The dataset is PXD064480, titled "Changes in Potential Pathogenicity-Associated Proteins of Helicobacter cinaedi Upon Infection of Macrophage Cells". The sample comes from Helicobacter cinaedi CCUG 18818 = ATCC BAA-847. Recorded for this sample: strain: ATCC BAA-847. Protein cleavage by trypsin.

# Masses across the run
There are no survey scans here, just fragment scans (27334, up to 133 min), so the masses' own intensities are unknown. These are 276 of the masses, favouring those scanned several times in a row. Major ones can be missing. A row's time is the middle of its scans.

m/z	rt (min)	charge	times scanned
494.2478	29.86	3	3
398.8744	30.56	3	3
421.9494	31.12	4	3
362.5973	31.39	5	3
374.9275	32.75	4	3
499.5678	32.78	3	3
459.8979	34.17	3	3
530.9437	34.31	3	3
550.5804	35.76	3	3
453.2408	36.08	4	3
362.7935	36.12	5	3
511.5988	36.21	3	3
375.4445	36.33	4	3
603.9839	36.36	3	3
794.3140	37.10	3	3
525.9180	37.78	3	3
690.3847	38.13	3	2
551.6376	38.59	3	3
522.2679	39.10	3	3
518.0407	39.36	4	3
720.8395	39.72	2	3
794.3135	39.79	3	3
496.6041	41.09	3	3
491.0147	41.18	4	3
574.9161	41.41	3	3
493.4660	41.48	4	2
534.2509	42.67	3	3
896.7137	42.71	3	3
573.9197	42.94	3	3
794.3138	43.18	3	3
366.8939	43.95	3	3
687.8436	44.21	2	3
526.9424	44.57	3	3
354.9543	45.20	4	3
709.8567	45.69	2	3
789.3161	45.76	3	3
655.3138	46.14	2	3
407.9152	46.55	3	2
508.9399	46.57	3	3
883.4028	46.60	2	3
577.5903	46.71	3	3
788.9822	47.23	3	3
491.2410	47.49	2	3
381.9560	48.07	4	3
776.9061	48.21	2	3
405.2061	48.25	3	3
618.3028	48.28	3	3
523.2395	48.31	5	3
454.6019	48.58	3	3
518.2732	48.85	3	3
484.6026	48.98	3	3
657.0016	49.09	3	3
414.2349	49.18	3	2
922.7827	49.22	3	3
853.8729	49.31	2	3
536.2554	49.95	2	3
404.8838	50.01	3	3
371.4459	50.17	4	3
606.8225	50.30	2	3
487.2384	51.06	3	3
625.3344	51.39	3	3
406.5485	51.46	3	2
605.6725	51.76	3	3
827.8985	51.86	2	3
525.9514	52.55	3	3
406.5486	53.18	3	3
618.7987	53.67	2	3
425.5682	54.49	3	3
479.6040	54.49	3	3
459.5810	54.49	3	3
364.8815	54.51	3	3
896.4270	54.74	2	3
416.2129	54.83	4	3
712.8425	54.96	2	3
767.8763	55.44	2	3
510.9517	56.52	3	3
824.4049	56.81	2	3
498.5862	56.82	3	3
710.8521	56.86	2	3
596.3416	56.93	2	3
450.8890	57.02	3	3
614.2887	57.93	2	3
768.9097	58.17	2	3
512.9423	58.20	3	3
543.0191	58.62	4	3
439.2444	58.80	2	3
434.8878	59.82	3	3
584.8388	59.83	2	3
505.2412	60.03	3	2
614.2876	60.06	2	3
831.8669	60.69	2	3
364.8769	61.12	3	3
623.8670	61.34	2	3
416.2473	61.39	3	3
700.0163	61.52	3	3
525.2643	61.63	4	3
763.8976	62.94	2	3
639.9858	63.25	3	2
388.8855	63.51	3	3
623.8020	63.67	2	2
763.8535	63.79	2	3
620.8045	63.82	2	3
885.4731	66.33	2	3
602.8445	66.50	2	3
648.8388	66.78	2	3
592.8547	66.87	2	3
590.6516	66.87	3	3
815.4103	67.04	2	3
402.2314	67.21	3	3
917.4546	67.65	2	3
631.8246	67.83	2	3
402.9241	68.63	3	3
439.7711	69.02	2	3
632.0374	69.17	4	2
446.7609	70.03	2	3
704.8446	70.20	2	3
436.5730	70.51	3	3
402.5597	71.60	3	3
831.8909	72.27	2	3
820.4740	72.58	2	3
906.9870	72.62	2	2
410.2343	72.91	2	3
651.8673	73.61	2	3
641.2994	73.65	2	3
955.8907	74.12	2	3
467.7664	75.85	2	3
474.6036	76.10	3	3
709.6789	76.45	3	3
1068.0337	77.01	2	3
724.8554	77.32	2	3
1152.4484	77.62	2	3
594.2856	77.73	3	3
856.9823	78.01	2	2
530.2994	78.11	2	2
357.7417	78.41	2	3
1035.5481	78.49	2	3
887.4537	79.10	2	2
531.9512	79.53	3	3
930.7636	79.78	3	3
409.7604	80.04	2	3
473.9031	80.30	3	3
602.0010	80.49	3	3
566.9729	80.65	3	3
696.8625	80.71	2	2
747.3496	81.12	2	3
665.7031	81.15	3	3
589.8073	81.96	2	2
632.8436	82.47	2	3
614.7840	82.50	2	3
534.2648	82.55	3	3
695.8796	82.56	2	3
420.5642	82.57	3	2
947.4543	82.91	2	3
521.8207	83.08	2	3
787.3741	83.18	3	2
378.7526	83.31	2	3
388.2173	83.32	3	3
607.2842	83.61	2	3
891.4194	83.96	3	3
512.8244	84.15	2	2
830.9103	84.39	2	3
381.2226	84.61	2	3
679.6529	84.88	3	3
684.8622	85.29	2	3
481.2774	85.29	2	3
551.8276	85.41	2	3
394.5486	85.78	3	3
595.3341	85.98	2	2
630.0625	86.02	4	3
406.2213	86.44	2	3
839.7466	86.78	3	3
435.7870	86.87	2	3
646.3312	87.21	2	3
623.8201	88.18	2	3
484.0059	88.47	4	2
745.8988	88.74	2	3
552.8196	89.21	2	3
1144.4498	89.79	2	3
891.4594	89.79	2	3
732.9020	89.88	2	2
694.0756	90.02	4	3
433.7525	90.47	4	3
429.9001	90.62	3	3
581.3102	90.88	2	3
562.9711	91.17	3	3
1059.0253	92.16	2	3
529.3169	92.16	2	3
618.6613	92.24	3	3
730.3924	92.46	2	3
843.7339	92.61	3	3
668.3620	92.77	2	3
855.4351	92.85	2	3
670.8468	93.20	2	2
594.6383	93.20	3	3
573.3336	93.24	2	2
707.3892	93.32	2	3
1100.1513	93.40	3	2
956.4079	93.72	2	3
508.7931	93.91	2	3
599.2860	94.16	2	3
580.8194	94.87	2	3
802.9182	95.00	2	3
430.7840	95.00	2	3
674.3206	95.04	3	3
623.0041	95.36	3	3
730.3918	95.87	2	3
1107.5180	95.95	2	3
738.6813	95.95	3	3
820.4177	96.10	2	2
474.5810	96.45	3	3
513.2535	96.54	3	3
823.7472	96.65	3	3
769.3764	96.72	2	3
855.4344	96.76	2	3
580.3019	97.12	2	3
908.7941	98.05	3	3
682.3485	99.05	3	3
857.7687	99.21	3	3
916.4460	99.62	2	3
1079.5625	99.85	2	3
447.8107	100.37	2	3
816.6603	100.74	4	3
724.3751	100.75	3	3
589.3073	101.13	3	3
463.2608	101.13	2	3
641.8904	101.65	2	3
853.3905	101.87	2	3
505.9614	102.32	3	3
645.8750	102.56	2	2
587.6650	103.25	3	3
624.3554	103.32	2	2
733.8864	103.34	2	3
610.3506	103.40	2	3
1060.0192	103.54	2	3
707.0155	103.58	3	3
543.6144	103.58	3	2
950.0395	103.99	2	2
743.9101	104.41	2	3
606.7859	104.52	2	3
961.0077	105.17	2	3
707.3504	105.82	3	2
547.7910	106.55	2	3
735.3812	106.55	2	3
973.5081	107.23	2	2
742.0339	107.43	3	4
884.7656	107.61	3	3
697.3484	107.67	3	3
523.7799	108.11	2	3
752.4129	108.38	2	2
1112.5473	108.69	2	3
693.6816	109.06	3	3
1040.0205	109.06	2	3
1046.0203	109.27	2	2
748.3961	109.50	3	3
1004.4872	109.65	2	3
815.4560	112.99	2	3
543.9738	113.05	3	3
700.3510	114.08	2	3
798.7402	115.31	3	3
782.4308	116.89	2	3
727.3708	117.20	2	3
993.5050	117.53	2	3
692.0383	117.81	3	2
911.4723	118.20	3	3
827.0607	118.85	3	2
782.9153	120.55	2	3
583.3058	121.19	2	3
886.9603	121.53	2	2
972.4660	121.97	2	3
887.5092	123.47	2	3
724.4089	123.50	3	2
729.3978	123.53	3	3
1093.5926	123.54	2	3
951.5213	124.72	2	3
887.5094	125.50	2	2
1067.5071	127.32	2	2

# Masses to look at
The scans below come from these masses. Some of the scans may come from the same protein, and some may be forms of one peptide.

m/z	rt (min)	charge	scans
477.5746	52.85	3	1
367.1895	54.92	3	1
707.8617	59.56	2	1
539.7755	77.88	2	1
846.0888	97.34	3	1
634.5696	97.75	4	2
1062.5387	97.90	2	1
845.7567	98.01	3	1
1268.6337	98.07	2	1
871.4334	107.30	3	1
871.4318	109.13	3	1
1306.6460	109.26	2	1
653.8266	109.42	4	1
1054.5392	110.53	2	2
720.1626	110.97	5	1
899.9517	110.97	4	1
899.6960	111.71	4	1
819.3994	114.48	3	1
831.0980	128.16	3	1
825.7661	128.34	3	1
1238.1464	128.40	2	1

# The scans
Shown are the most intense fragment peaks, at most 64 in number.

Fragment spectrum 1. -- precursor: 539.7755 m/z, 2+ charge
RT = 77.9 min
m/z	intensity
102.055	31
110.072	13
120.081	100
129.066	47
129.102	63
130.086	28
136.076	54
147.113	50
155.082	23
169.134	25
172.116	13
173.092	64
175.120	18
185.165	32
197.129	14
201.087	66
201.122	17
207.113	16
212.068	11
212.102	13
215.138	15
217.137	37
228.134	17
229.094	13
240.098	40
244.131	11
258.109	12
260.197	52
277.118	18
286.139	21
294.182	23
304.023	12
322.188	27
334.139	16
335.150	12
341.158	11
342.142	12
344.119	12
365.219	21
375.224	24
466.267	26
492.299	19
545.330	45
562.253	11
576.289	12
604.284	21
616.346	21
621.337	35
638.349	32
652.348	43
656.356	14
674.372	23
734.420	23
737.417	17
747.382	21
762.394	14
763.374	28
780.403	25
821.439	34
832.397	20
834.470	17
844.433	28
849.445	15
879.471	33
Proposed sequence: EQFEGIDLK [0.99]
Protein: Peptidyl-prolyl cis-trans isomerase (slyD, A0AAI8MMQ7)
Assigned peaks:
120.081 immonium F
129.102 y1-H2O
260.197 y2
147.113 y1
545.330 y5
240.098 b2-H2O
821.439 y7
102.055 a1
130.086 y1-NH3
375.224 y3
674.372 y6
286.139 internal GID
334.139 internal FEG
656.356 y6-H2O
258.109 b2

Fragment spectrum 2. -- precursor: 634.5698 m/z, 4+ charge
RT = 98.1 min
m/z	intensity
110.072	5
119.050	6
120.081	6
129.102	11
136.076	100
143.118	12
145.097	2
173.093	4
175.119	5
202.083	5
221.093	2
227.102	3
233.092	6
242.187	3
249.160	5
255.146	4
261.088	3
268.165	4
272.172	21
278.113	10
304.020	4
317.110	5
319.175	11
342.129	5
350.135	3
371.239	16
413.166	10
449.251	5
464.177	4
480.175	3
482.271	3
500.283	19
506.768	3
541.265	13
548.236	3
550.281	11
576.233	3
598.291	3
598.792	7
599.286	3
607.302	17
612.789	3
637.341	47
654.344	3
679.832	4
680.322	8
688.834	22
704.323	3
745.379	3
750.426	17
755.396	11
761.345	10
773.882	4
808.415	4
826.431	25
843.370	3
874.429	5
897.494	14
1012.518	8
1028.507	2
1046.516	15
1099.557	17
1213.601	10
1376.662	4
Proposed sequence: ATIKPEDAYGIYNSDFIHEVPR [0.99]
Protein: Peptidyl-prolyl cis-trans isomerase (slyD, A0AAI8MMQ7)
Assigned peaks:
136.076 immonium Y
637.341 y5
826.431 b8
688.834 y11²⁺
272.172 y2
500.283 y4
1099.557 y9
750.426 y6
607.302 y10²⁺
371.239 y3
1046.516 b10
897.494 y7
319.175 y5²⁺
550.281 y9²⁺
755.396 b7
1213.601 y10
278.113 internal YN
413.166 internal PEDA
680.322 y11-NH3²⁺
1012.518 y8
598.792 y10-NH3²⁺
120.081 immonium F
110.072 immonium H
342.129 internal PED
449.251 y7²⁺
202.083 internal NS
317.110 internal NSD
175.119 y1
1376.662 y11
773.882 y13²⁺
255.146 y2-NH3
464.177 internal NSDF
268.165 b3-H2O
808.415 b8-H2O
679.832 y11-H2O²⁺
173.093 b2
576.233 internal PEDAY
506.768 y8²⁺
598.291 y10-H2O²⁺
227.102 internal PE
242.187 internal IK
350.135 internal DAY
745.379 y12²⁺
480.175 internal YNSD
482.271 y4-H2O
145.097 a2
221.093 internal YG
1028.507 b10-H2O

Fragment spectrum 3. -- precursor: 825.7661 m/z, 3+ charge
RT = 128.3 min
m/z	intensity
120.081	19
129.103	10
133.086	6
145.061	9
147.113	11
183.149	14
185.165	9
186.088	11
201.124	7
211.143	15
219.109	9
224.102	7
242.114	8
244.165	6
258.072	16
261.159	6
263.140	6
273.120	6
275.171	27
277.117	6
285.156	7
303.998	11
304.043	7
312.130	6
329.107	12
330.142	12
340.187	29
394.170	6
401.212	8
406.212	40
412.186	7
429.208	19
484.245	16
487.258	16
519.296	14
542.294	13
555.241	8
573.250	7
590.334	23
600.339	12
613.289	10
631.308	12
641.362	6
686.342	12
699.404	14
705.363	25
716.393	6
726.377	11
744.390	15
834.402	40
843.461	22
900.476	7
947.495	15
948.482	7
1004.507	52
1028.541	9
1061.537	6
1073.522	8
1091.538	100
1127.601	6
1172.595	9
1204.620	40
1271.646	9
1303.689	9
Proposed sequence: GSPLEFLVGSGQVISGLEDALMGAK [0.99]
Protein: Peptidyl-prolyl cis-trans isomerase (slyD, A0AAI8MMQ7)
Assigned peaks:
1091.538 y11
1004.507 y10
834.402 y8
406.212 y4
1204.620 y12
340.187 internal PLE
275.171 y3
705.363 y7
590.334 y6
843.461 b8
120.081 immonium F
487.258 internal PLEF
484.245 b5
744.390 b7
947.495 y9
211.143 internal PL
699.404 internal PLEFLV
183.149 internal PL-CO
519.296 y5
330.142 internal GSGQ
631.308 b6
600.339 internal PLEFL
186.088 internal GQ
147.113 y1
726.377 b7-H2O
129.103 y1-H2O
613.289 b6-H2O
1271.646 b13
145.061 b2
1172.595 b12
1303.689 y13
242.114 b3
1073.522 y11-H2O
224.102 b3-H2O
900.476 b9
285.156 internal GQV
201.124 y2-NH3
277.117 internal EF
261.159 internal FL
273.120 internal SGQ
716.393 a7

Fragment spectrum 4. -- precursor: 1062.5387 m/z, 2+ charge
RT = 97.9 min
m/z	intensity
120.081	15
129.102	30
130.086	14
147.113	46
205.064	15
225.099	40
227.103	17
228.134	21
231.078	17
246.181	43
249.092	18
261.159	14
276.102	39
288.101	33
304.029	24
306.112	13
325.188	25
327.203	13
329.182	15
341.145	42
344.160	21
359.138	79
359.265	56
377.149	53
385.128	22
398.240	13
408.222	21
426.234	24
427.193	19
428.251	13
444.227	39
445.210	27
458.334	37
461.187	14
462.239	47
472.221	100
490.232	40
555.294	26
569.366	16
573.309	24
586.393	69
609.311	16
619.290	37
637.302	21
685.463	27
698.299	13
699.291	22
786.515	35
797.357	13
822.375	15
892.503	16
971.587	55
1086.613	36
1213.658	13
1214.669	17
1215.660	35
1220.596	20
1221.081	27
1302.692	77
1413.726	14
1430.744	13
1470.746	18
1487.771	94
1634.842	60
Proposed sequence: AGM(ox)TLFGQSEDGQTVQVIVK [0.99]
Protein: Peptidyl-prolyl cis-trans isomerase (slyD, A0AAI8MMQ7)
Assigned peaks:
472.221 b5-H2O
1487.771 y14
359.138 b4-H2O
1302.692 y12
586.393 y5
1634.842 y15
359.265 y3
971.587 y9
377.149 b4
462.239 a5
147.113 y1
246.181 y2
490.232 b5
276.102 b3
458.334 y4
619.290 b6-H2O
1086.613 y10
786.515 y7
1215.660 y11
288.101 internal GM(ox)T-H2O
129.102 y1-H2O
685.463 y6
426.234 b5-CH4SO
228.134 internal VQ
637.302 b6
1470.746 y14-NH3
249.092 internal M(ox)T
231.078 internal M(ox)T-H2O
569.366 y5-NH3
120.081 immonium F
205.064 internal GM(ox)
822.375 b8
329.182 internal QTV
261.159 internal LF
130.086 y1-NH3
1413.726 y13-NH3
306.112 internal GM(ox)T
1430.744 y13
327.203 internal VQV
428.251 internal TVQV

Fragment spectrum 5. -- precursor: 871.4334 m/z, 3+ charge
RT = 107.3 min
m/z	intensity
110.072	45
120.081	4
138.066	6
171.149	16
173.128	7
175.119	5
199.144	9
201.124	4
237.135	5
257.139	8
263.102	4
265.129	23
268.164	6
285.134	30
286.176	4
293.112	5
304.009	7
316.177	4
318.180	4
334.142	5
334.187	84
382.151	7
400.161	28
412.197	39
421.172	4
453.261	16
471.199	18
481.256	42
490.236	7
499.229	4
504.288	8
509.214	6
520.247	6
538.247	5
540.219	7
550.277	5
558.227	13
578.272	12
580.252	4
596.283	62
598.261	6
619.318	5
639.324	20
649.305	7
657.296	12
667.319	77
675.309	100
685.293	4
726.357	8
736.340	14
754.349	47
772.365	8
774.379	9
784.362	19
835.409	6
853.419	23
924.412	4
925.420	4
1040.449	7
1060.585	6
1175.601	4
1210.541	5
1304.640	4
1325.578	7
Proposed sequence: VVSIEYEVFNQEDNTLLDSNKR [0.90]
Protein: Peptidyl-prolyl cis-trans isomerase (slyD, A0AAI8MMQ7)
Assigned peaks:
171.149 a2
199.144 b2
504.288 y4
268.164 b3-H2O
1060.585 y9
175.119 y1
619.318 y5
286.176 b3
1304.640 y11
1175.601 y10
120.081 immonium F

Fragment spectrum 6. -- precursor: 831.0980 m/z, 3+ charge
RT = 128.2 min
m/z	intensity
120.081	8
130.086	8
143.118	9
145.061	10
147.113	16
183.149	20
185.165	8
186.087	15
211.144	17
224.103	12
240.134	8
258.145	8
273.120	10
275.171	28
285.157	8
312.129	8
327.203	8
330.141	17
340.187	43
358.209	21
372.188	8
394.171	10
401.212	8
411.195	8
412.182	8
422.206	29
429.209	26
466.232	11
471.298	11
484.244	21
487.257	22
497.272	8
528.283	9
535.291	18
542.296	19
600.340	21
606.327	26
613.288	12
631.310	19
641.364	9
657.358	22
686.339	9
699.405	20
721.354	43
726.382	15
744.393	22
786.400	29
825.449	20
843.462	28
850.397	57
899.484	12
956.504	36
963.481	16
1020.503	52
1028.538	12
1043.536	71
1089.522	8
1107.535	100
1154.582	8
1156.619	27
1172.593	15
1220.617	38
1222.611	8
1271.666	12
Relative to scan 3, the neutral mass is about 16.00 Da heavier. Shared peaks include that scan's b5, b6, b7, b8, b12, b13, y1 and y3. Shifted by that mass: scan 3's y4 to 422.206, y5 to 535.291, y6 to 606.327, y7 to 721.354, y8 to 850.397.
Proposed sequence: GSPLEFLVGSGQVISGLEDALM(ox)GAK [0.99]
Protein: Peptidyl-prolyl cis-trans isomerase (slyD, A0AAI8MMQ7)
Assigned peaks:
1107.535 y11
1043.536 y11-CH4SO
850.397 y8
1020.503 y10
340.187 internal PLE
721.354 y7
1220.617 y12
956.504 y10-CH4SO
422.206 y4
786.400 y8-CH4SO
275.171 y3
843.462 b8
1156.619 y12-CH4SO
606.327 y6
487.257 internal PLEF
657.358 y7-CH4SO
744.393 b7
358.209 y4-CH4SO
484.244 b5
600.340 internal PLEFL
825.449 b8-H2O
183.149 internal PL-CO
699.405 internal PLEFLV
631.310 b6
535.291 y5
211.144 internal PL
330.141 internal GSGQ
963.481 y9
147.113 y1
186.087 internal GQ
726.382 b7-H2O
1172.593 b12
1271.666 b13
899.484 y9-CH4SO
224.103 b3-H2O
466.232 b5-H2O
273.120 internal SGQ
145.061 b2
258.145 y3-NH3
1089.522 y11-H2O
372.188 internal SGQV
130.086 y1-NH3
120.081 immonium F
285.157 internal GQV
1154.582 b12-H2O

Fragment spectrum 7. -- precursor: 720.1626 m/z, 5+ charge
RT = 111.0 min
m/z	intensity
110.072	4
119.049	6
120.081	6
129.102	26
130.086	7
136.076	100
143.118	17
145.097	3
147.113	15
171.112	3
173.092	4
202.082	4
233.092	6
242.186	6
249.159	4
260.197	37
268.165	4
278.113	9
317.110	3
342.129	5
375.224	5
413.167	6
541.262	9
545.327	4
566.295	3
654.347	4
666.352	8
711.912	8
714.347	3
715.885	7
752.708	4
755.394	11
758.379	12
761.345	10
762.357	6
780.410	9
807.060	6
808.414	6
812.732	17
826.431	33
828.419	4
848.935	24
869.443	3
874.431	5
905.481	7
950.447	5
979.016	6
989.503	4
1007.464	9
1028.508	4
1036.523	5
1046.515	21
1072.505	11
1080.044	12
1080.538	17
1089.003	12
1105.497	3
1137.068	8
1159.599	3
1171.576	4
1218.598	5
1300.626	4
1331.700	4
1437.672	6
Proposed sequence: ATIKPEDAYGIYNSDFIHEVPREQFEGIDLK as its M+2 isotope [0.99]
Protein: Peptidyl-prolyl cis-trans isomerase (slyD, A0AAI8MMQ7)
Assigned peaks:
136.076 immonium Y
260.197 y2
826.431 b8
129.102 y1-H2O
848.935 y14²⁺
1046.515 b10
143.118 internal GI-CO
1080.538 y18²⁺ 13C
812.732 y20³⁺
147.113 y1
758.379 y19³⁺
1080.044 y18²⁺
755.394 b7
780.410 y13²⁺
278.113 internal YN
666.352 y11²⁺
1137.068 y19²⁺
715.885 y12²⁺
905.481 y15²⁺
130.086 y1-NH3
979.016 y16²⁺
242.186 y2-H2O
413.167 internal PEDA
120.081 immonium F
808.414 b8-H2O
1036.523 y17²⁺
342.129 internal PED
375.224 y3
1218.598 y20²⁺
545.327 y5
1028.508 b10-H2O
1331.700 y11
989.503 b9
268.165 b3-H2O
173.092 b2
110.072 immonium H
202.082 internal NS
566.295 y14³⁺
1159.599 b11
171.112 internal GI
145.097 a2
869.443 y22³⁺
317.110 internal NSD

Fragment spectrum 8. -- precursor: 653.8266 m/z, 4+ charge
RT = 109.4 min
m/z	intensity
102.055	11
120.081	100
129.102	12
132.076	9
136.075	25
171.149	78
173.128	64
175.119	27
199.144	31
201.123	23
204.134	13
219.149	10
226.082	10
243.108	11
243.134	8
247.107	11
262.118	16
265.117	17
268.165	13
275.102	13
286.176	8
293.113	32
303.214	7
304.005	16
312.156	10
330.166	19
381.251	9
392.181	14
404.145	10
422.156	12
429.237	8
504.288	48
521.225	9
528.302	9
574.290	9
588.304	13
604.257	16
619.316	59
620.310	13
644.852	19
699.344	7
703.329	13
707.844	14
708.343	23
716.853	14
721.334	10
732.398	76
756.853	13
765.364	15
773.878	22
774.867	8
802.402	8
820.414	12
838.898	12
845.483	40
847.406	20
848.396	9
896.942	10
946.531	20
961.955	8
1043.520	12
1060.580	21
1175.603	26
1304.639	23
Same neutral mass as scan 5, at another charge, but 2 min later. Recurring here: that scan's b2, b3, y1, y4, y5, y9, y10 and y11.
Proposed sequence: VVSIEYEVFNQEDNTLLDSNKR [0.99]
Protein: Peptidyl-prolyl cis-trans isomerase (slyD, A0AAI8MMQ7)
Assigned peaks:
120.081 immonium F
171.149 a2
732.398 y6
173.128 internal SI-CO
619.316 y5
504.288 y4
845.483 y7
293.113 internal EY
199.144 b2
175.119 y1
1175.603 y10
136.075 immonium Y
1304.639 y11
201.123 internal SI
708.343 y12-NH3²⁺
773.878 y13²⁺
1060.580 y9
847.406 y14²⁺
946.531 y8
330.166 internal SIE
265.117 internal EY-CO
262.118 internal FN
765.364 y13-NH3²⁺
392.181 internal YEV
707.844 y12-H2O²⁺
716.853 y12²⁺
275.102 internal EY-H2O
268.165 b3-H2O
588.304 y10²⁺
820.414 b7
838.898 y14-NH3²⁺
422.156 internal EYE
243.108 internal NQ
102.055 immonium E
896.942 y15²⁺
312.156 internal SIE-H2O
404.145 internal EYE-H2O
521.225 internal EYEV
381.251 b4-H2O
528.302 b5
286.176 b3
802.402 b7-H2O
243.134 internal IE
429.237 internal VSIE
303.214 y2

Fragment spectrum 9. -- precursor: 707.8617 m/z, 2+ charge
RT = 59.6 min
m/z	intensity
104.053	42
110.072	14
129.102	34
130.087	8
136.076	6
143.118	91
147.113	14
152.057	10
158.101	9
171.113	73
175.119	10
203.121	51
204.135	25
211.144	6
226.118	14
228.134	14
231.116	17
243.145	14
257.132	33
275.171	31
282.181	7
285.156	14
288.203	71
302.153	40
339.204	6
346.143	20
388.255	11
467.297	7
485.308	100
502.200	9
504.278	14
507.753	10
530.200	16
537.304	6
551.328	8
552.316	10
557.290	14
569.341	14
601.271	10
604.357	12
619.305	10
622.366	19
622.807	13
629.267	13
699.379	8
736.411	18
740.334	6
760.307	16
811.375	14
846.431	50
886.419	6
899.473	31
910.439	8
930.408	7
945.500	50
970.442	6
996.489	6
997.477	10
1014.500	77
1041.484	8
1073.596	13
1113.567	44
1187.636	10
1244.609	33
Proposed sequence: AVMVDYNHPLAGK [0.99]
Protein: Peptidyl-prolyl cis-trans isomerase (slyD, A0AAI8MMQ7)
Assigned peaks:
485.308 y5
143.118 a2
1014.500 y9
171.113 b2
203.121 internal VM-CO
1113.567 y10
104.053 immonium M
302.153 b3
129.102 y1-H2O
1244.609 y11
899.473 y8
275.171 y3
204.135 y2
346.143 internal MVD
622.366 y6
736.411 y7
231.116 internal VM
530.200 internal DYNH
110.072 immonium H
147.113 y1
557.290 y10²⁺
622.807 y11²⁺
388.255 y4
997.477 y9-NH3
507.753 y9²⁺
130.087 y1-NH3
930.408 b8
282.181 internal PLA
136.076 immonium Y
996.489 y9-H2O
211.144 internal PL
339.204 internal PLAG
Likely co-fragmented peptide: GGINKVNIDTDLR, charge 2, m/z 707.89; its peaks: y1 175.119, b3 228.134, y2 288.203, y4 504.278, b6 569.341, y5 619.305, y7 846.431, y8 945.500, y9 1073.596, y10 1187.636

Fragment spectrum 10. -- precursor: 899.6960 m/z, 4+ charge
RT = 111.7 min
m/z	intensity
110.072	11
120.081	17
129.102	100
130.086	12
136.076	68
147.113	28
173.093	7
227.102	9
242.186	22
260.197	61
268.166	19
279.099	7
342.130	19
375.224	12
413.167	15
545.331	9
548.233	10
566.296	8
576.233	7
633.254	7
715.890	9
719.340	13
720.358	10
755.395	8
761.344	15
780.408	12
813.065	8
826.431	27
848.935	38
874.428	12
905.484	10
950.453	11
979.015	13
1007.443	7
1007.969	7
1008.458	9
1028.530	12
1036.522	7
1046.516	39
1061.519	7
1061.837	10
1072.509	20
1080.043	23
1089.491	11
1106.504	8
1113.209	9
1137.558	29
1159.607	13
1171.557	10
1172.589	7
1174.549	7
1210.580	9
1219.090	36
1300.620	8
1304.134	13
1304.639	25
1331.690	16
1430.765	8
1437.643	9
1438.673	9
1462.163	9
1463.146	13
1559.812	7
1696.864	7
Compared with scan 2, this peptide measures about 1060.50 Da heavier. The peaks in common include scan 2's b2, b7, b8 and b10. Shifted by that mass, divided by the ion's charge: scan 2's y10²⁺ to 1137.558 (y19²⁺ here), y11²⁺ to 1219.090 (y20²⁺ here), y13²⁺ to 1304.134 (y22²⁺ here).
Proposed sequence: ATIKPEDAYGIYN(deam)SDFIHEVPREQFEGIDLK [0.99]
Protein: Peptidyl-prolyl cis-trans isomerase (slyD, A0AAI8MMQ7)
Assigned peaks:
129.102 y1-H2O
136.076 immonium Y
260.197 y2
1046.516 b10
848.935 y14²⁺
1219.090 y20²⁺
1137.558 y19²⁺
147.113 y1
826.431 b8
1304.639 b12-H2O
1080.043 y18²⁺
242.186 y2-H2O
342.130 internal PED
268.166 b3-H2O
120.081 immonium F
1331.690 y11
413.167 internal PEDA
1159.607 b11
979.015 y16²⁺
719.340 b13²⁺
1304.134 y22²⁺
130.086 y1-NH3
375.224 y3
780.408 y13²⁺
950.453 b17²⁺
110.072 immonium H
905.484 y15²⁺
720.358 y18³⁺
227.102 internal PE
545.331 y5
1210.580 y20-NH3²⁺
715.890 y12²⁺
1430.765 y12
566.296 y14³⁺
813.065 y20³⁺
755.395 b7
576.233 internal PEDAY
1061.519 y27³⁺
173.093 b2
1559.812 y13
1036.522 y17²⁺
633.254 internal PEDAYG
1696.864 y14
279.099 internal YN(deam)

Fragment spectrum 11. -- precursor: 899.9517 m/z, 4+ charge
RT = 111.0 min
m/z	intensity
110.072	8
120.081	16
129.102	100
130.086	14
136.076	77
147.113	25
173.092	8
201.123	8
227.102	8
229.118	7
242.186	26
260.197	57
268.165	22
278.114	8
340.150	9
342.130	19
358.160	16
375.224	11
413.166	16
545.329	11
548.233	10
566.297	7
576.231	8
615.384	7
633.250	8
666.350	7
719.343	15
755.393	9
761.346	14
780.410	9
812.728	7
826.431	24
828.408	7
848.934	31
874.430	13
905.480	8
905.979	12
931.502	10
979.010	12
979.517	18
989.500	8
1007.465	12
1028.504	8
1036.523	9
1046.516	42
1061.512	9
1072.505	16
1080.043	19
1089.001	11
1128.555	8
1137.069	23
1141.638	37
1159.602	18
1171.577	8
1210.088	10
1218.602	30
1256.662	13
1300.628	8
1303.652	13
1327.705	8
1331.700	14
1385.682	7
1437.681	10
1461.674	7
Proposed sequence: ATIKPEDAYGIYNSDFIHEVPREQFEGIDLK as its M+2 isotope [0.99]
Protein: Peptidyl-prolyl cis-trans isomerase (slyD, A0AAI8MMQ7)
Assigned peaks:
129.102 y1-H2O
136.076 immonium Y
260.197 y2
1046.516 b10
848.934 y14²⁺
1218.602 y20²⁺
242.186 y2-H2O
147.113 y1
826.431 b8
1137.069 y19²⁺
268.165 b3-H2O
342.130 internal PED
1080.043 y18²⁺
1159.602 b11
979.517 y16²⁺ 13C
413.166 internal PEDA
120.081 immonium F
1331.700 y11
130.086 y1-NH3
1303.652 y22²⁺
979.010 y16²⁺
905.979 y15²⁺ 13C
375.224 y3
545.329 y5
1210.088 y20-NH3²⁺
931.502 y8-H2O
780.410 y13²⁺
755.393 b7
1061.512 y9-NH3
1036.523 y17²⁺
905.480 y15²⁺
110.072 immonium H
576.231 internal PEDAY
989.500 b9
633.250 internal PEDAYG
1128.555 y19-NH3²⁺
227.102 internal PE
173.092 b2
278.114 internal YN
201.123 internal EV-CO
1028.504 b10-H2O
666.350 y11²⁺
812.728 y20³⁺
566.297 y14³⁺
229.118 internal EV

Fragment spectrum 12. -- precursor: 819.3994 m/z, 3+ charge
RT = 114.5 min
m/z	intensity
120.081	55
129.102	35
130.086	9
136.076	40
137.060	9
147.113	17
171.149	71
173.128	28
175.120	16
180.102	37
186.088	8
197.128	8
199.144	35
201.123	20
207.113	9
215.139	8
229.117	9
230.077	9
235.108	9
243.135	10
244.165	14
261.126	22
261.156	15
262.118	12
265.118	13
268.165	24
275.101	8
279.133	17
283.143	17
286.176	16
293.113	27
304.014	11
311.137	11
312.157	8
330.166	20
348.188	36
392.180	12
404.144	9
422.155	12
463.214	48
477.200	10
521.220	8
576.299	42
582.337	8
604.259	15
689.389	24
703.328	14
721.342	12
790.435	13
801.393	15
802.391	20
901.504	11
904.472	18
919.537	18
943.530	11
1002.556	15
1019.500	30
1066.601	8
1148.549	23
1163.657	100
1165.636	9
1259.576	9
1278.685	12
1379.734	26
Against scan 8, the neutral mass is about 156.10 Da lighter. The peaks in common include that scan's b2 and b3. Moved by the same mass: that scan's y2 to 147.113 (y1 here), y4 to 348.188 (y3 here), y5 to 463.214 (y4 here), y6 to 576.299 (y5 here), y7 to 689.389 (y6 here).
Proposed sequence: VVSIEYEVFNQEDNTLLDSNK [0.99]
Protein: Peptidyl-prolyl cis-trans isomerase (slyD, A0AAI8MMQ7)
Assigned peaks:
171.149 a2
120.081 immonium F
463.214 y4
576.299 y5
136.076 immonium Y
348.188 y3
199.144 b2
129.102 y1-H2O
1019.500 y9
173.128 internal SI-CO
293.113 internal EY
689.389 y6
268.165 b3-H2O
1148.549 y10
201.123 internal SI
330.166 internal SIE
802.391 b7-H2O
904.472 y8
147.113 y1
286.176 b3
261.156 y2
790.435 y7
265.118 internal EY-CO
422.155 internal EYE
392.180 internal YEV
262.118 internal FN
243.135 internal IE
1259.576 y11-NH3
404.144 internal EYE-H2O
229.117 internal EV
230.077 internal DN
130.086 y1-NH3
521.220 internal EYEV
275.101 internal EY-H2O
215.139 internal TL
312.157 internal SIE-H2O
197.128 internal TL-H2O

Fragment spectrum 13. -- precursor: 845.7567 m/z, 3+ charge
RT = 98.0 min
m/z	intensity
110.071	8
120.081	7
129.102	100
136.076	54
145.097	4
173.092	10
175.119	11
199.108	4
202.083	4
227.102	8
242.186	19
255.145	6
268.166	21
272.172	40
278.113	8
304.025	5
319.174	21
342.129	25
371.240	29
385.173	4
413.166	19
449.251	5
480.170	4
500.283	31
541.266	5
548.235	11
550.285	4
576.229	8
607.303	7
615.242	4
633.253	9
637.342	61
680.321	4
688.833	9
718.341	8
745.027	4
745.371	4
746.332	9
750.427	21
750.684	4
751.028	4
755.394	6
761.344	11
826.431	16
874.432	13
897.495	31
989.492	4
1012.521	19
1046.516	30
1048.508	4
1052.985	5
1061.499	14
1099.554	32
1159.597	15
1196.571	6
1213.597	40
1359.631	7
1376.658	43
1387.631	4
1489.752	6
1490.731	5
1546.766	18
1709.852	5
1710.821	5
Same neutral mass as scan 2, at another charge and at about the same time. Shared peaks include that scan's y8, y9, y9²⁺, y10, y10²⁺, y11, y11²⁺ and y12²⁺.
Proposed sequence: ATIKPEDAYGIYNSDFIHEVPR [0.99]
Protein: Peptidyl-prolyl cis-trans isomerase (slyD, A0AAI8MMQ7)
Assigned peaks:
637.342 y5
136.076 immonium Y
1376.658 y11
1213.597 y10
272.172 y2
1099.554 y9
897.495 y7
500.283 y4
1046.516 b10
371.240 y3
342.129 internal PED
268.166 b3-H2O
750.427 y6
319.174 y5²⁺
413.166 internal PEDA
1012.521 y8
242.186 internal IK
1546.766 y13
826.431 b8
1159.597 b11
1061.499 y18²⁺
175.119 y1
173.092 b2
633.253 internal PEDAYG
688.833 y11²⁺
576.229 internal PEDAY
278.113 internal YN
110.071 immonium H
227.102 internal PE
1359.631 y11-NH3
607.303 y10²⁺
120.081 immonium F
1196.571 y10-NH3
755.394 b7
255.145 y2-NH3
1489.752 y12
449.251 y7²⁺
1052.985 y18-NH3²⁺
480.170 internal YNSD
680.321 y11-NH3²⁺
145.097 a2
550.285 y9²⁺
199.108 internal PE-CO
745.371 y12²⁺
202.083 internal NS
989.492 b9

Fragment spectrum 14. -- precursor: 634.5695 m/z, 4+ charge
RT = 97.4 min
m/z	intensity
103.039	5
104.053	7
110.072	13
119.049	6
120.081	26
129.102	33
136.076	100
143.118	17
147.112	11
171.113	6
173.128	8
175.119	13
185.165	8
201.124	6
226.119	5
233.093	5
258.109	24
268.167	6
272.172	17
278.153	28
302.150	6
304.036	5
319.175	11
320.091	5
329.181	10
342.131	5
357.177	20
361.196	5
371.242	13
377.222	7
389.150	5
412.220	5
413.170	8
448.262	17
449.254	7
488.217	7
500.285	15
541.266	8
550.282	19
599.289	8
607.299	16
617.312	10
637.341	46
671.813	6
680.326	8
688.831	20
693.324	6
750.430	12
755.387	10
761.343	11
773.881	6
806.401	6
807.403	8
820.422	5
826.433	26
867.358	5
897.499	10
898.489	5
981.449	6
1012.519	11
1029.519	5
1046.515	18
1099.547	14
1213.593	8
Same neutral mass as scan 13, in a different charge state. Shared peaks include scan 13's y7, y7²⁺, y8, y9, y9²⁺, y10, y10²⁺ and y11²⁺.
Proposed sequence: ATIKPEDAYGIYNSDFIHEVPR [0.99]
Protein: Peptidyl-prolyl cis-trans isomerase (slyD, A0AAI8MMQ7)
Assigned peaks:
136.076 immonium Y
637.341 y5
826.433 b8
120.081 immonium F
688.831 y11²⁺
550.282 y9²⁺
1046.515 b10
272.172 y2
143.118 internal GI-CO
607.299 y10²⁺
500.285 y4
1099.547 y9
371.242 y3
110.072 immonium H
175.119 y1
750.430 y6
319.175 y5²⁺
1012.519 y8
897.499 y7
755.387 b7
541.266 y9-H2O²⁺
413.170 internal PEDA
1213.593 y10
680.326 y11-NH3²⁺
449.254 y7²⁺
268.167 b3-H2O
773.881 y13²⁺
171.113 internal GI
342.131 internal PED

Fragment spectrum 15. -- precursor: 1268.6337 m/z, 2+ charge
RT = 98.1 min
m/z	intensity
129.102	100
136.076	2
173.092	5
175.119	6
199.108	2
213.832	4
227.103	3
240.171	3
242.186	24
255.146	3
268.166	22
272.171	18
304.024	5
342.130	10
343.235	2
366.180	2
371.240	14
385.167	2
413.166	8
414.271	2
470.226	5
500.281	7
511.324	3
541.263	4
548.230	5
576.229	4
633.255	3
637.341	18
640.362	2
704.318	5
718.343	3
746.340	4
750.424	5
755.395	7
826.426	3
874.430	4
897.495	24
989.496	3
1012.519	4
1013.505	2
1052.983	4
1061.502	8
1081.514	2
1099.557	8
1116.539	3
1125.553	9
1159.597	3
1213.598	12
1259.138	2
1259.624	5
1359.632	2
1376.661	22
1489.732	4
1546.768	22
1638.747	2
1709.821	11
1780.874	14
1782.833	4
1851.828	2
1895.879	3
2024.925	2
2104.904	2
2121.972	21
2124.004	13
Proposed sequence: ATIKPEDAYGIYNSDFIHEVPR as its M+1 isotope [0.99]
Protein: Peptidyl-prolyl cis-trans isomerase (slyD, A0AAI8MMQ7)
Assigned peaks:
242.186 internal IK
897.495 y7
1546.768 y13
268.166 b3-H2O
1376.661 y11
2121.972 y18
272.171 y2
637.341 y5
371.240 y3
1780.874 y15
1213.598 y10
1709.821 y14
342.130 internal PED
1125.553 y19²⁺
413.166 internal PEDA
1099.557 y9
1061.502 y18²⁺
500.281 y4
755.395 b7
175.119 y1
173.092 b2
1259.624 precursor-NH3²⁺
750.424 y6
470.226 internal KPED
1012.519 y8
1489.732 y12
576.229 internal PEDAY
1052.983 y18-NH3²⁺
227.103 internal PE
511.324 b5
633.255 internal PEDAYG
1895.879 y16
989.496 b9
1116.539 y19-H2O²⁺
826.426 b8
255.146 y2-NH3
1159.597 b11
1638.747 b15
366.180 internal HEV
1259.138 precursor-H2O²⁺
414.271 b4
1359.632 y11-NH3
2024.925 y17
199.108 internal PE-CO
640.362 b6
343.235 internal TIK
136.076 immonium Y

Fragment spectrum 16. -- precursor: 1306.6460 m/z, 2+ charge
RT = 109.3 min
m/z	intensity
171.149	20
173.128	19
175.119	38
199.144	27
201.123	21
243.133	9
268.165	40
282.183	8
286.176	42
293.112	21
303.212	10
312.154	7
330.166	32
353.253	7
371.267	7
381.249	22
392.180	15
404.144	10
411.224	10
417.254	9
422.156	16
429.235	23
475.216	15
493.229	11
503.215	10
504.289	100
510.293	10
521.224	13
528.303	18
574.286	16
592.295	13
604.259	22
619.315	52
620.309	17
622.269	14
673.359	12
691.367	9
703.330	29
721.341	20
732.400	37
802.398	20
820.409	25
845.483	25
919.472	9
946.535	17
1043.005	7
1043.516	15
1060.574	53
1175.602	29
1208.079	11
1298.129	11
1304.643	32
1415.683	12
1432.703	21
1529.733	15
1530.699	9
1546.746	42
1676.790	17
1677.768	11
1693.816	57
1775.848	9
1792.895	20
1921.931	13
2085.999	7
Same neutral mass as scan 8, in a different charge state and at about the same time. The peaks in common include scan 8's y4, y5, y6, y7, y8, y9, y10 and y11.
Proposed sequence: VVSIEYEVFNQEDNTLLDSNKR [0.99]
Protein: Peptidyl-prolyl cis-trans isomerase (slyD, A0AAI8MMQ7)
Assigned peaks:
504.289 y4
1693.816 y14
1060.574 y9
619.315 y5
1546.746 y13
286.176 b3
268.165 b3-H2O
175.119 y1
732.400 y6
330.166 internal SIE
1304.643 y11
1175.602 y10
199.144 b2
820.409 b7
845.483 y7
429.235 internal VSIE
381.249 b4-H2O
201.123 internal SI
293.112 internal EY
1432.703 y12
802.398 b7-H2O
171.149 a2
1792.895 y15
173.128 internal SI-CO
528.303 b5
1676.790 y14-NH3
946.535 y8
422.156 internal EYE
392.180 internal YEV
521.224 internal EYEV
1921.931 y16
1415.683 y12-NH3
673.359 b6-H2O
493.229 internal SIEY
1298.129 precursor-NH3²⁺
510.293 b5-H2O
404.144 internal EYE-H2O
303.212 y2
1775.848 y15-NH3
243.133 internal IE
417.254 y3
691.367 b6
919.472 b8
312.154 internal SIE-H2O
1043.005 y17²⁺

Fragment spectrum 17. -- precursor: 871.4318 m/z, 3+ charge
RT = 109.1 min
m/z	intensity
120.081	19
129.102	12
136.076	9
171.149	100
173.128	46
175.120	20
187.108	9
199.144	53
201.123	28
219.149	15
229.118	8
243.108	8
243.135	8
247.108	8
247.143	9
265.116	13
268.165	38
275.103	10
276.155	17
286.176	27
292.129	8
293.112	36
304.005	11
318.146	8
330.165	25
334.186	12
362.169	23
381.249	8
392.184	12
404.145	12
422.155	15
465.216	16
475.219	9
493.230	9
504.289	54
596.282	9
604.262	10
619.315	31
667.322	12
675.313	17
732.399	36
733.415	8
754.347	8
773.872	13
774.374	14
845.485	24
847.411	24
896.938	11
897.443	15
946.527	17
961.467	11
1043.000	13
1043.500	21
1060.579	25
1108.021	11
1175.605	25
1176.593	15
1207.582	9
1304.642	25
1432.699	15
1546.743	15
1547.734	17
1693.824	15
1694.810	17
Same neutral mass as scan 8, at another charge and at about the same time. Recurring here: that scan's y7, y8, y9, y10, y11, y13²⁺, y14²⁺ and y15²⁺.
Proposed sequence: VVSIEYEVFNQEDNTLLDSNKR [0.99]
Protein: Peptidyl-prolyl cis-trans isomerase (slyD, A0AAI8MMQ7)
Assigned peaks:
171.149 a2
504.289 y4
199.144 b2
173.128 internal SI-CO
268.165 b3-H2O
732.399 y6
293.112 internal EY
619.315 y5
201.123 internal SI
286.176 b3
1304.642 y11
330.165 internal SIE
1060.579 y9
1175.605 y10
847.411 y14²⁺
845.485 y7
1043.500 y17²⁺ 13C
175.120 y1
120.081 immonium F
946.527 y8
1547.734 y13 13C
422.155 internal EYE
1546.743 y13
219.149 internal VF-CO
1432.699 y12
1693.824 y14
897.443 y15²⁺ 13C
774.374 y13²⁺ 13C
1043.000 y17²⁺
773.872 y13²⁺
265.116 internal EY-CO
392.184 internal YEV
404.145 internal EYE-H2O
896.938 y15²⁺
961.467 y16²⁺
275.103 internal EY-H2O
493.230 internal SIEY
136.076 immonium Y
187.108 internal VS
247.143 internal VF
1207.582 y20²⁺
243.108 internal NQ
243.135 internal IE
381.249 b4-H2O
229.118 internal EV

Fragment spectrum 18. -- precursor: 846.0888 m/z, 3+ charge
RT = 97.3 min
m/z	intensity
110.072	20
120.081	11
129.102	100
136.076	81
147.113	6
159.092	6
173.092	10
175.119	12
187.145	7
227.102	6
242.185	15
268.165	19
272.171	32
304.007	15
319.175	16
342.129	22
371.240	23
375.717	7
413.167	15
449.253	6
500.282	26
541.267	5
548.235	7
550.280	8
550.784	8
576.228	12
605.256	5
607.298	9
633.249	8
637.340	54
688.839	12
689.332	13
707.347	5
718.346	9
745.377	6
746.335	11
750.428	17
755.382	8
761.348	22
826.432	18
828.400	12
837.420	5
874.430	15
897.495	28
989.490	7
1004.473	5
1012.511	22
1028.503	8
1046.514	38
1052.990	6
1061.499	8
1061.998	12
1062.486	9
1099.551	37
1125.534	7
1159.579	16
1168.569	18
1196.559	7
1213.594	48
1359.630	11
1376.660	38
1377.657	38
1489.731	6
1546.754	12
Proposed sequence: ATIKPEDAYGIYNSDFIHEVPR as its M+1 isotope [0.99]
Protein: Peptidyl-prolyl cis-trans isomerase (slyD, A0AAI8MMQ7)
Assigned peaks:
136.076 immonium Y
637.340 y5
1213.594 y10
1046.514 b10
1377.657 y11 13C
1376.660 y11
1099.551 y9
272.171 y2
897.495 y7
500.282 y4
371.240 y3
342.129 internal PED
1012.511 y8
110.072 immonium H
268.165 b3-H2O
826.432 b8
750.428 y6
319.175 y5²⁺
1159.579 b11
242.185 internal IK
413.167 internal PEDA
1061.998 y18²⁺ 13C
175.119 y1
688.839 y11²⁺
1546.754 y13
576.228 internal PEDAY
120.081 immonium F
1359.630 y11-NH3
173.092 b2
607.298 y10²⁺
550.784 y9²⁺ 13C
550.280 y9²⁺
1061.499 y18²⁺
633.249 internal PEDAYG
755.382 b7
1028.503 b10-H2O
989.490 b9
1196.559 y10-NH3
375.717 y6²⁺
1125.534 y19²⁺
227.102 internal PE
1489.731 y12
745.377 y12²⁺
1052.990 y18-NH3²⁺
449.253 y7²⁺
541.267 y9-H2O²⁺
1004.473 y17-NH3²⁺

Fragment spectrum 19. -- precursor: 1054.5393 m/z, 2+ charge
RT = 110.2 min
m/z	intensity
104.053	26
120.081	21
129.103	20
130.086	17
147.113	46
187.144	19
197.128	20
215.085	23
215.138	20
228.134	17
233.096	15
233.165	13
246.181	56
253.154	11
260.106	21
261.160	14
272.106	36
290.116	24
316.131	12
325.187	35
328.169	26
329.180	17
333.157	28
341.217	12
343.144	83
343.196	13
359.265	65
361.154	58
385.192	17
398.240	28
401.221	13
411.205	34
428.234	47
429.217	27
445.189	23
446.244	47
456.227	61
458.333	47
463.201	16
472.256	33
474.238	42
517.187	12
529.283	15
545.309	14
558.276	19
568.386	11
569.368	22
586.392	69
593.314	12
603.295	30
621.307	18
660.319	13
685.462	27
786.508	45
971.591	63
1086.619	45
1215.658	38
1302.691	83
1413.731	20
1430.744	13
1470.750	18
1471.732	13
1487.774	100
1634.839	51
Against scan 4, this peptide measures about 16.00 Da lighter. The peaks in common include that scan's y7, y9, y10, y11, y12, y13, y14 and y15. Moved by the same mass: that scan's b3 to 260.106, b4 to 361.154, b5 to 474.238, b6 to 621.307.
Proposed sequence: AGMTLFGQSEDGQTVQVIVK [0.99]
Protein: Peptidyl-prolyl cis-trans isomerase (slyD, A0AAI8MMQ7)
Assigned peaks:
1487.774 y14
343.144 b4-H2O
1302.691 y12
586.392 y5
359.265 y3
971.591 y9
456.227 b5-H2O
361.154 b4
246.181 y2
1634.839 y15
446.244 a5
458.333 y4
147.113 y1
1086.619 y10
786.508 y7
474.238 b5
1215.658 y11
272.106 internal GMT-H2O
603.295 b6-H2O
333.157 a4
685.462 y6
104.053 immonium M
290.116 internal GMT
215.085 internal MT-H2O
569.368 y5-NH3
260.106 b3
120.081 immonium F
215.138 internal TL
129.103 y1-H2O
197.128 internal TL-H2O
1413.731 y13-NH3
187.144 internal TL-CO
1470.750 y14-NH3
621.307 b6
228.134 internal VQ
130.086 y1-NH3
329.180 internal QTV
233.096 internal MT
261.160 internal LF
1430.744 y13
233.165 internal LF-CO
660.319 b7-H2O
593.314 a6
341.217 internal QVI

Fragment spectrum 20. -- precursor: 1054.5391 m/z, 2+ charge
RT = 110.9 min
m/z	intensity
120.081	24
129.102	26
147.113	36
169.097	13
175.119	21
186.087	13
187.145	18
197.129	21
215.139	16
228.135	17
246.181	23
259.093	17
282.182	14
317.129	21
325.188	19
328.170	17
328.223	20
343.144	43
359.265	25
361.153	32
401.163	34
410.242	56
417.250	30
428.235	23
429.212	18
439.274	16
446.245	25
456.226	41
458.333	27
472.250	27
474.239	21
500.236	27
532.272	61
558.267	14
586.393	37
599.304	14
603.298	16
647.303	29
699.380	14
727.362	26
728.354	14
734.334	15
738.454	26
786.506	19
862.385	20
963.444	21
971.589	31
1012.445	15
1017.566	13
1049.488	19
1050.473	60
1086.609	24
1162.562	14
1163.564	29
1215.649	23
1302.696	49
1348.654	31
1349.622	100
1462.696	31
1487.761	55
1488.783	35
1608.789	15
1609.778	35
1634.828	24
The same precursor as scan 19. Shared peaks include scan 19's y5, y7, y9, y10, y11, y12, y14 and y15.
Proposed sequence: AGMTLFGQSEDGQTVQVIVK [0.99]
Protein: Peptidyl-prolyl cis-trans isomerase (slyD, A0AAI8MMQ7)
Assigned peaks:
1487.761 y14
1302.696 y12
343.144 b4-H2O
456.226 b5-H2O
586.393 y5
147.113 y1
361.153 b4
971.589 y9
458.333 y4
129.102 y1-H2O
359.265 y3
446.245 a5
1086.609 y10
1634.828 y15
120.081 immonium F
1215.649 y11
246.181 y2
474.239 b5
786.506 y7
603.298 b6-H2O
Likely co-fragmented peptide: AAEEVFLGEISTGASNDLER, charge 2, m/z 1054.51; its peaks: y1 175.119, b4 401.163, b5 500.236, y4 532.272, b6 647.303, y10 1049.488, y11 1162.562, b15 1462.696, y15 1608.789

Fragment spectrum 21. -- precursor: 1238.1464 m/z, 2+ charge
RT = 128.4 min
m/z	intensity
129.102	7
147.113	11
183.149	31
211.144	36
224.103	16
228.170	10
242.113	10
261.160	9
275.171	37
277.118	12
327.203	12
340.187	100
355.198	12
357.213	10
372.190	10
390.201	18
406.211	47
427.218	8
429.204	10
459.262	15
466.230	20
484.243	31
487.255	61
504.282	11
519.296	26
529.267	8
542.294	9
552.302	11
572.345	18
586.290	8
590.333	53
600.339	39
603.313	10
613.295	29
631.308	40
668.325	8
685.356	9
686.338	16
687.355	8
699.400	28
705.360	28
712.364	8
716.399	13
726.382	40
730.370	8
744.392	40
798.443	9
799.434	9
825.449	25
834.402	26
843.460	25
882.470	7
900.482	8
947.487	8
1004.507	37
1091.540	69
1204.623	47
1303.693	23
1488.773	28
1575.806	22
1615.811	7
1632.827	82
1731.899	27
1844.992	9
The same neutral mass as scan 3, at another charge and at about the same time. Recurring here: scan 3's y6, y7, y8, y9, y10, y11, y12 and y13.
Proposed sequence: GSPLEFLVGSGQVISGLEDALMGAK [0.99]
Protein: Peptidyl-prolyl cis-trans isomerase (slyD, A0AAI8MMQ7)
Assigned peaks:
340.187 internal PLE
1632.827 y17
1091.540 y11
487.255 internal PLEF
590.333 y6
406.211 y4
1204.623 y12
744.392 b7
631.308 b6
726.382 b7-H2O
600.339 internal PLEFL
1004.507 y10
275.171 y3
211.144 internal PL
183.149 internal PL-CO
484.243 b5
613.295 b6-H2O
705.360 y7
1488.773 y15
1731.899 y18
834.402 y8
519.296 y5
825.449 b8-H2O
843.460 b8
1303.693 y13
1575.806 y16
466.230 b5-H2O
390.201 internal LEF
224.103 b3-H2O
716.399 a7
355.198 b4
327.203 a4
277.118 internal EF
147.113 y1
357.213 internal LVGS
603.313 a6
372.190 internal SGQV
242.113 b3
261.160 internal FL
1844.992 y19
427.218 internal SPLE
947.487 y9
687.355 y7-H2O
900.482 b9
1615.811 y17-NH3
882.470 b9-H2O
129.102 y1-H2O

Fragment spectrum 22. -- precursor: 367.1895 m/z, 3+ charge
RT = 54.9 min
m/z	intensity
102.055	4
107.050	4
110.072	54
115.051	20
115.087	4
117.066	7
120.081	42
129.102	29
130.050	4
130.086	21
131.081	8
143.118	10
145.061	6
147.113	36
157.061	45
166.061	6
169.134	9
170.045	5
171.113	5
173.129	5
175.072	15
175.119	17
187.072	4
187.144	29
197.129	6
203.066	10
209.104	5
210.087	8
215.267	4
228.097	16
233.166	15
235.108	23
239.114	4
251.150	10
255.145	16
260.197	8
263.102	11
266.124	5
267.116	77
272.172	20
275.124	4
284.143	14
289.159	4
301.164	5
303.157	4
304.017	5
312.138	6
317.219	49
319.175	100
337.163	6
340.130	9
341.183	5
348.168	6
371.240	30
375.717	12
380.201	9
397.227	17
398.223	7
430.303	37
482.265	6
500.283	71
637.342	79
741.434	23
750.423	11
Against scan 13, this peptide measures about 1435.70 Da lighter. The peaks in common include scan 13's y1, y2, y3, y4, y5, y5²⁺ and y6.
Proposed sequence: SDFIHEVPR [0.99]
Protein: Peptidyl-prolyl cis-trans isomerase (slyD, A0AAI8MMQ7)
Assigned peaks:
319.175 y5²⁺
637.342 y5
500.283 y4
110.072 immonium H
120.081 immonium F
371.240 y3
235.108 internal DF-CO
272.172 y2
175.119 y1
255.145 y2-NH3
175.072 a2
375.717 y6²⁺
263.102 internal DF
750.423 y6
251.150 internal IH
203.066 b2
169.134 internal VP-CO
197.129 internal VP
102.055 immonium E

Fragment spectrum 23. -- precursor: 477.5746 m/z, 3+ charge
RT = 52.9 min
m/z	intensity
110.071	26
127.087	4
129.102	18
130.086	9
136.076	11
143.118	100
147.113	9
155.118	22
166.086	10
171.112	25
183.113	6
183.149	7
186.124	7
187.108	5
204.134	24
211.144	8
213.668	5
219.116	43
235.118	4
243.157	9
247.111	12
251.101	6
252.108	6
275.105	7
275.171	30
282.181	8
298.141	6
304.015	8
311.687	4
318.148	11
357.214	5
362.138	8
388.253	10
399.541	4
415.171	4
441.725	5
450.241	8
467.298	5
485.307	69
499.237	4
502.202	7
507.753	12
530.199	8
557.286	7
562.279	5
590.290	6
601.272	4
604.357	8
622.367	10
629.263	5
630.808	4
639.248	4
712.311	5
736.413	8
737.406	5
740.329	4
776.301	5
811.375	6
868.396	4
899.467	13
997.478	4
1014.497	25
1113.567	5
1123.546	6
Relative to scan 9, this peptide measures about 15.99 Da heavier. Shared peaks include scan 9's y5, y6, y7, y8, y9, y9²⁺, y10 and y10²⁺. Shifted by that mass, divided by the ion's charge: scan 9's b3 to 318.148, y11²⁺ to 630.808.
Proposed sequence: AVM(ox)VDYNHPLAGK [0.99]
Protein: Peptidyl-prolyl cis-trans isomerase (slyD, A0AAI8MMQ7)
Assigned peaks:
143.118 a2
485.307 y5
219.116 internal VM(ox)-CO
275.171 y3
110.071 immonium H
171.112 b2
1014.497 y9
204.134 y2
129.102 y1-H2O
899.467 y8
507.753 y9²⁺
247.111 internal VM(ox)
318.148 b3
136.076 immonium Y
622.367 y6
388.253 y4
130.086 y1-NH3
243.157 y5²⁺
147.113 y1
282.181 internal PLA
211.144 internal PL
362.138 internal M(ox)VD
450.241 y8²⁺
530.199 internal DYNH
736.413 y7
183.149 internal PL-CO
557.286 y10²⁺
186.124 y2-H2O
252.108 internal NH
187.108 y2-NH3
1113.567 y10
441.725 y8-NH3²⁺
499.237 y9-NH3²⁺
415.171 internal YNH
235.118 internal HP
997.478 y9-NH3
630.808 y11²⁺
311.687 y6²⁺

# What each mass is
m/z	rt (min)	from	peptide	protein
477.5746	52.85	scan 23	AVM(ox)VDYNHPLAGK	slyD
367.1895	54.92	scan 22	SDFIHEVPR	slyD
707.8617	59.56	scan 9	AVMVDYNHPLAGK	slyD
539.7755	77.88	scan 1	EQFEGIDLK	slyD
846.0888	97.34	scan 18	ATIKPEDAYGIYNSDFIHEVPR as its M+1 isotope	slyD
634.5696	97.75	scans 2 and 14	ATIKPEDAYGIYNSDFIHEVPR	slyD
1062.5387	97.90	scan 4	AGM(ox)TLFGQSEDGQTVQVIVK	slyD
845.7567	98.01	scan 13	ATIKPEDAYGIYNSDFIHEVPR	slyD
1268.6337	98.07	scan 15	ATIKPEDAYGIYNSDFIHEVPR as its M+1 isotope	slyD
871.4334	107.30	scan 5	VVSIEYEVFNQEDNTLLDSNKR	slyD
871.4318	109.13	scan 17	VVSIEYEVFNQEDNTLLDSNKR	slyD
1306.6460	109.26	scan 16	VVSIEYEVFNQEDNTLLDSNKR	slyD
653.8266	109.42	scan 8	VVSIEYEVFNQEDNTLLDSNKR	slyD
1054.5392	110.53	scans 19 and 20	AGMTLFGQSEDGQTVQVIVK	slyD
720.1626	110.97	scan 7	ATIKPEDAYGIYNSDFIHEVPREQFEGIDLK as its M+2 isotope	slyD
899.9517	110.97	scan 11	ATIKPEDAYGIYNSDFIHEVPREQFEGIDLK as its M+2 isotope	slyD
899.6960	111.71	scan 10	ATIKPEDAYGIYN(deam)SDFIHEVPREQFEGIDLK	slyD
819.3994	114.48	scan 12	VVSIEYEVFNQEDNTLLDSNK	slyD
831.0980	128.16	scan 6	GSPLEFLVGSGQVISGLEDALM(ox)GAK	slyD
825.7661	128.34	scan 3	GSPLEFLVGSGQVISGLEDALMGAK	slyD
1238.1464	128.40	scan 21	GSPLEFLVGSGQVISGLEDALMGAK	slyD

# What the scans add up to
- Scans 1, 2, 3, 4, 5, 6, 7, 8, 9, 10, 11, 12, 13, 14, 15, 16, 17, 18, 19, 20, 21, 22 and 23: 9 peptides of Peptidyl-prolyl cis-trans isomerase (slyD, A0AAI8MMQ7). These scans cover residues 7-53, 60-110 and 116-128 of its 186 residues.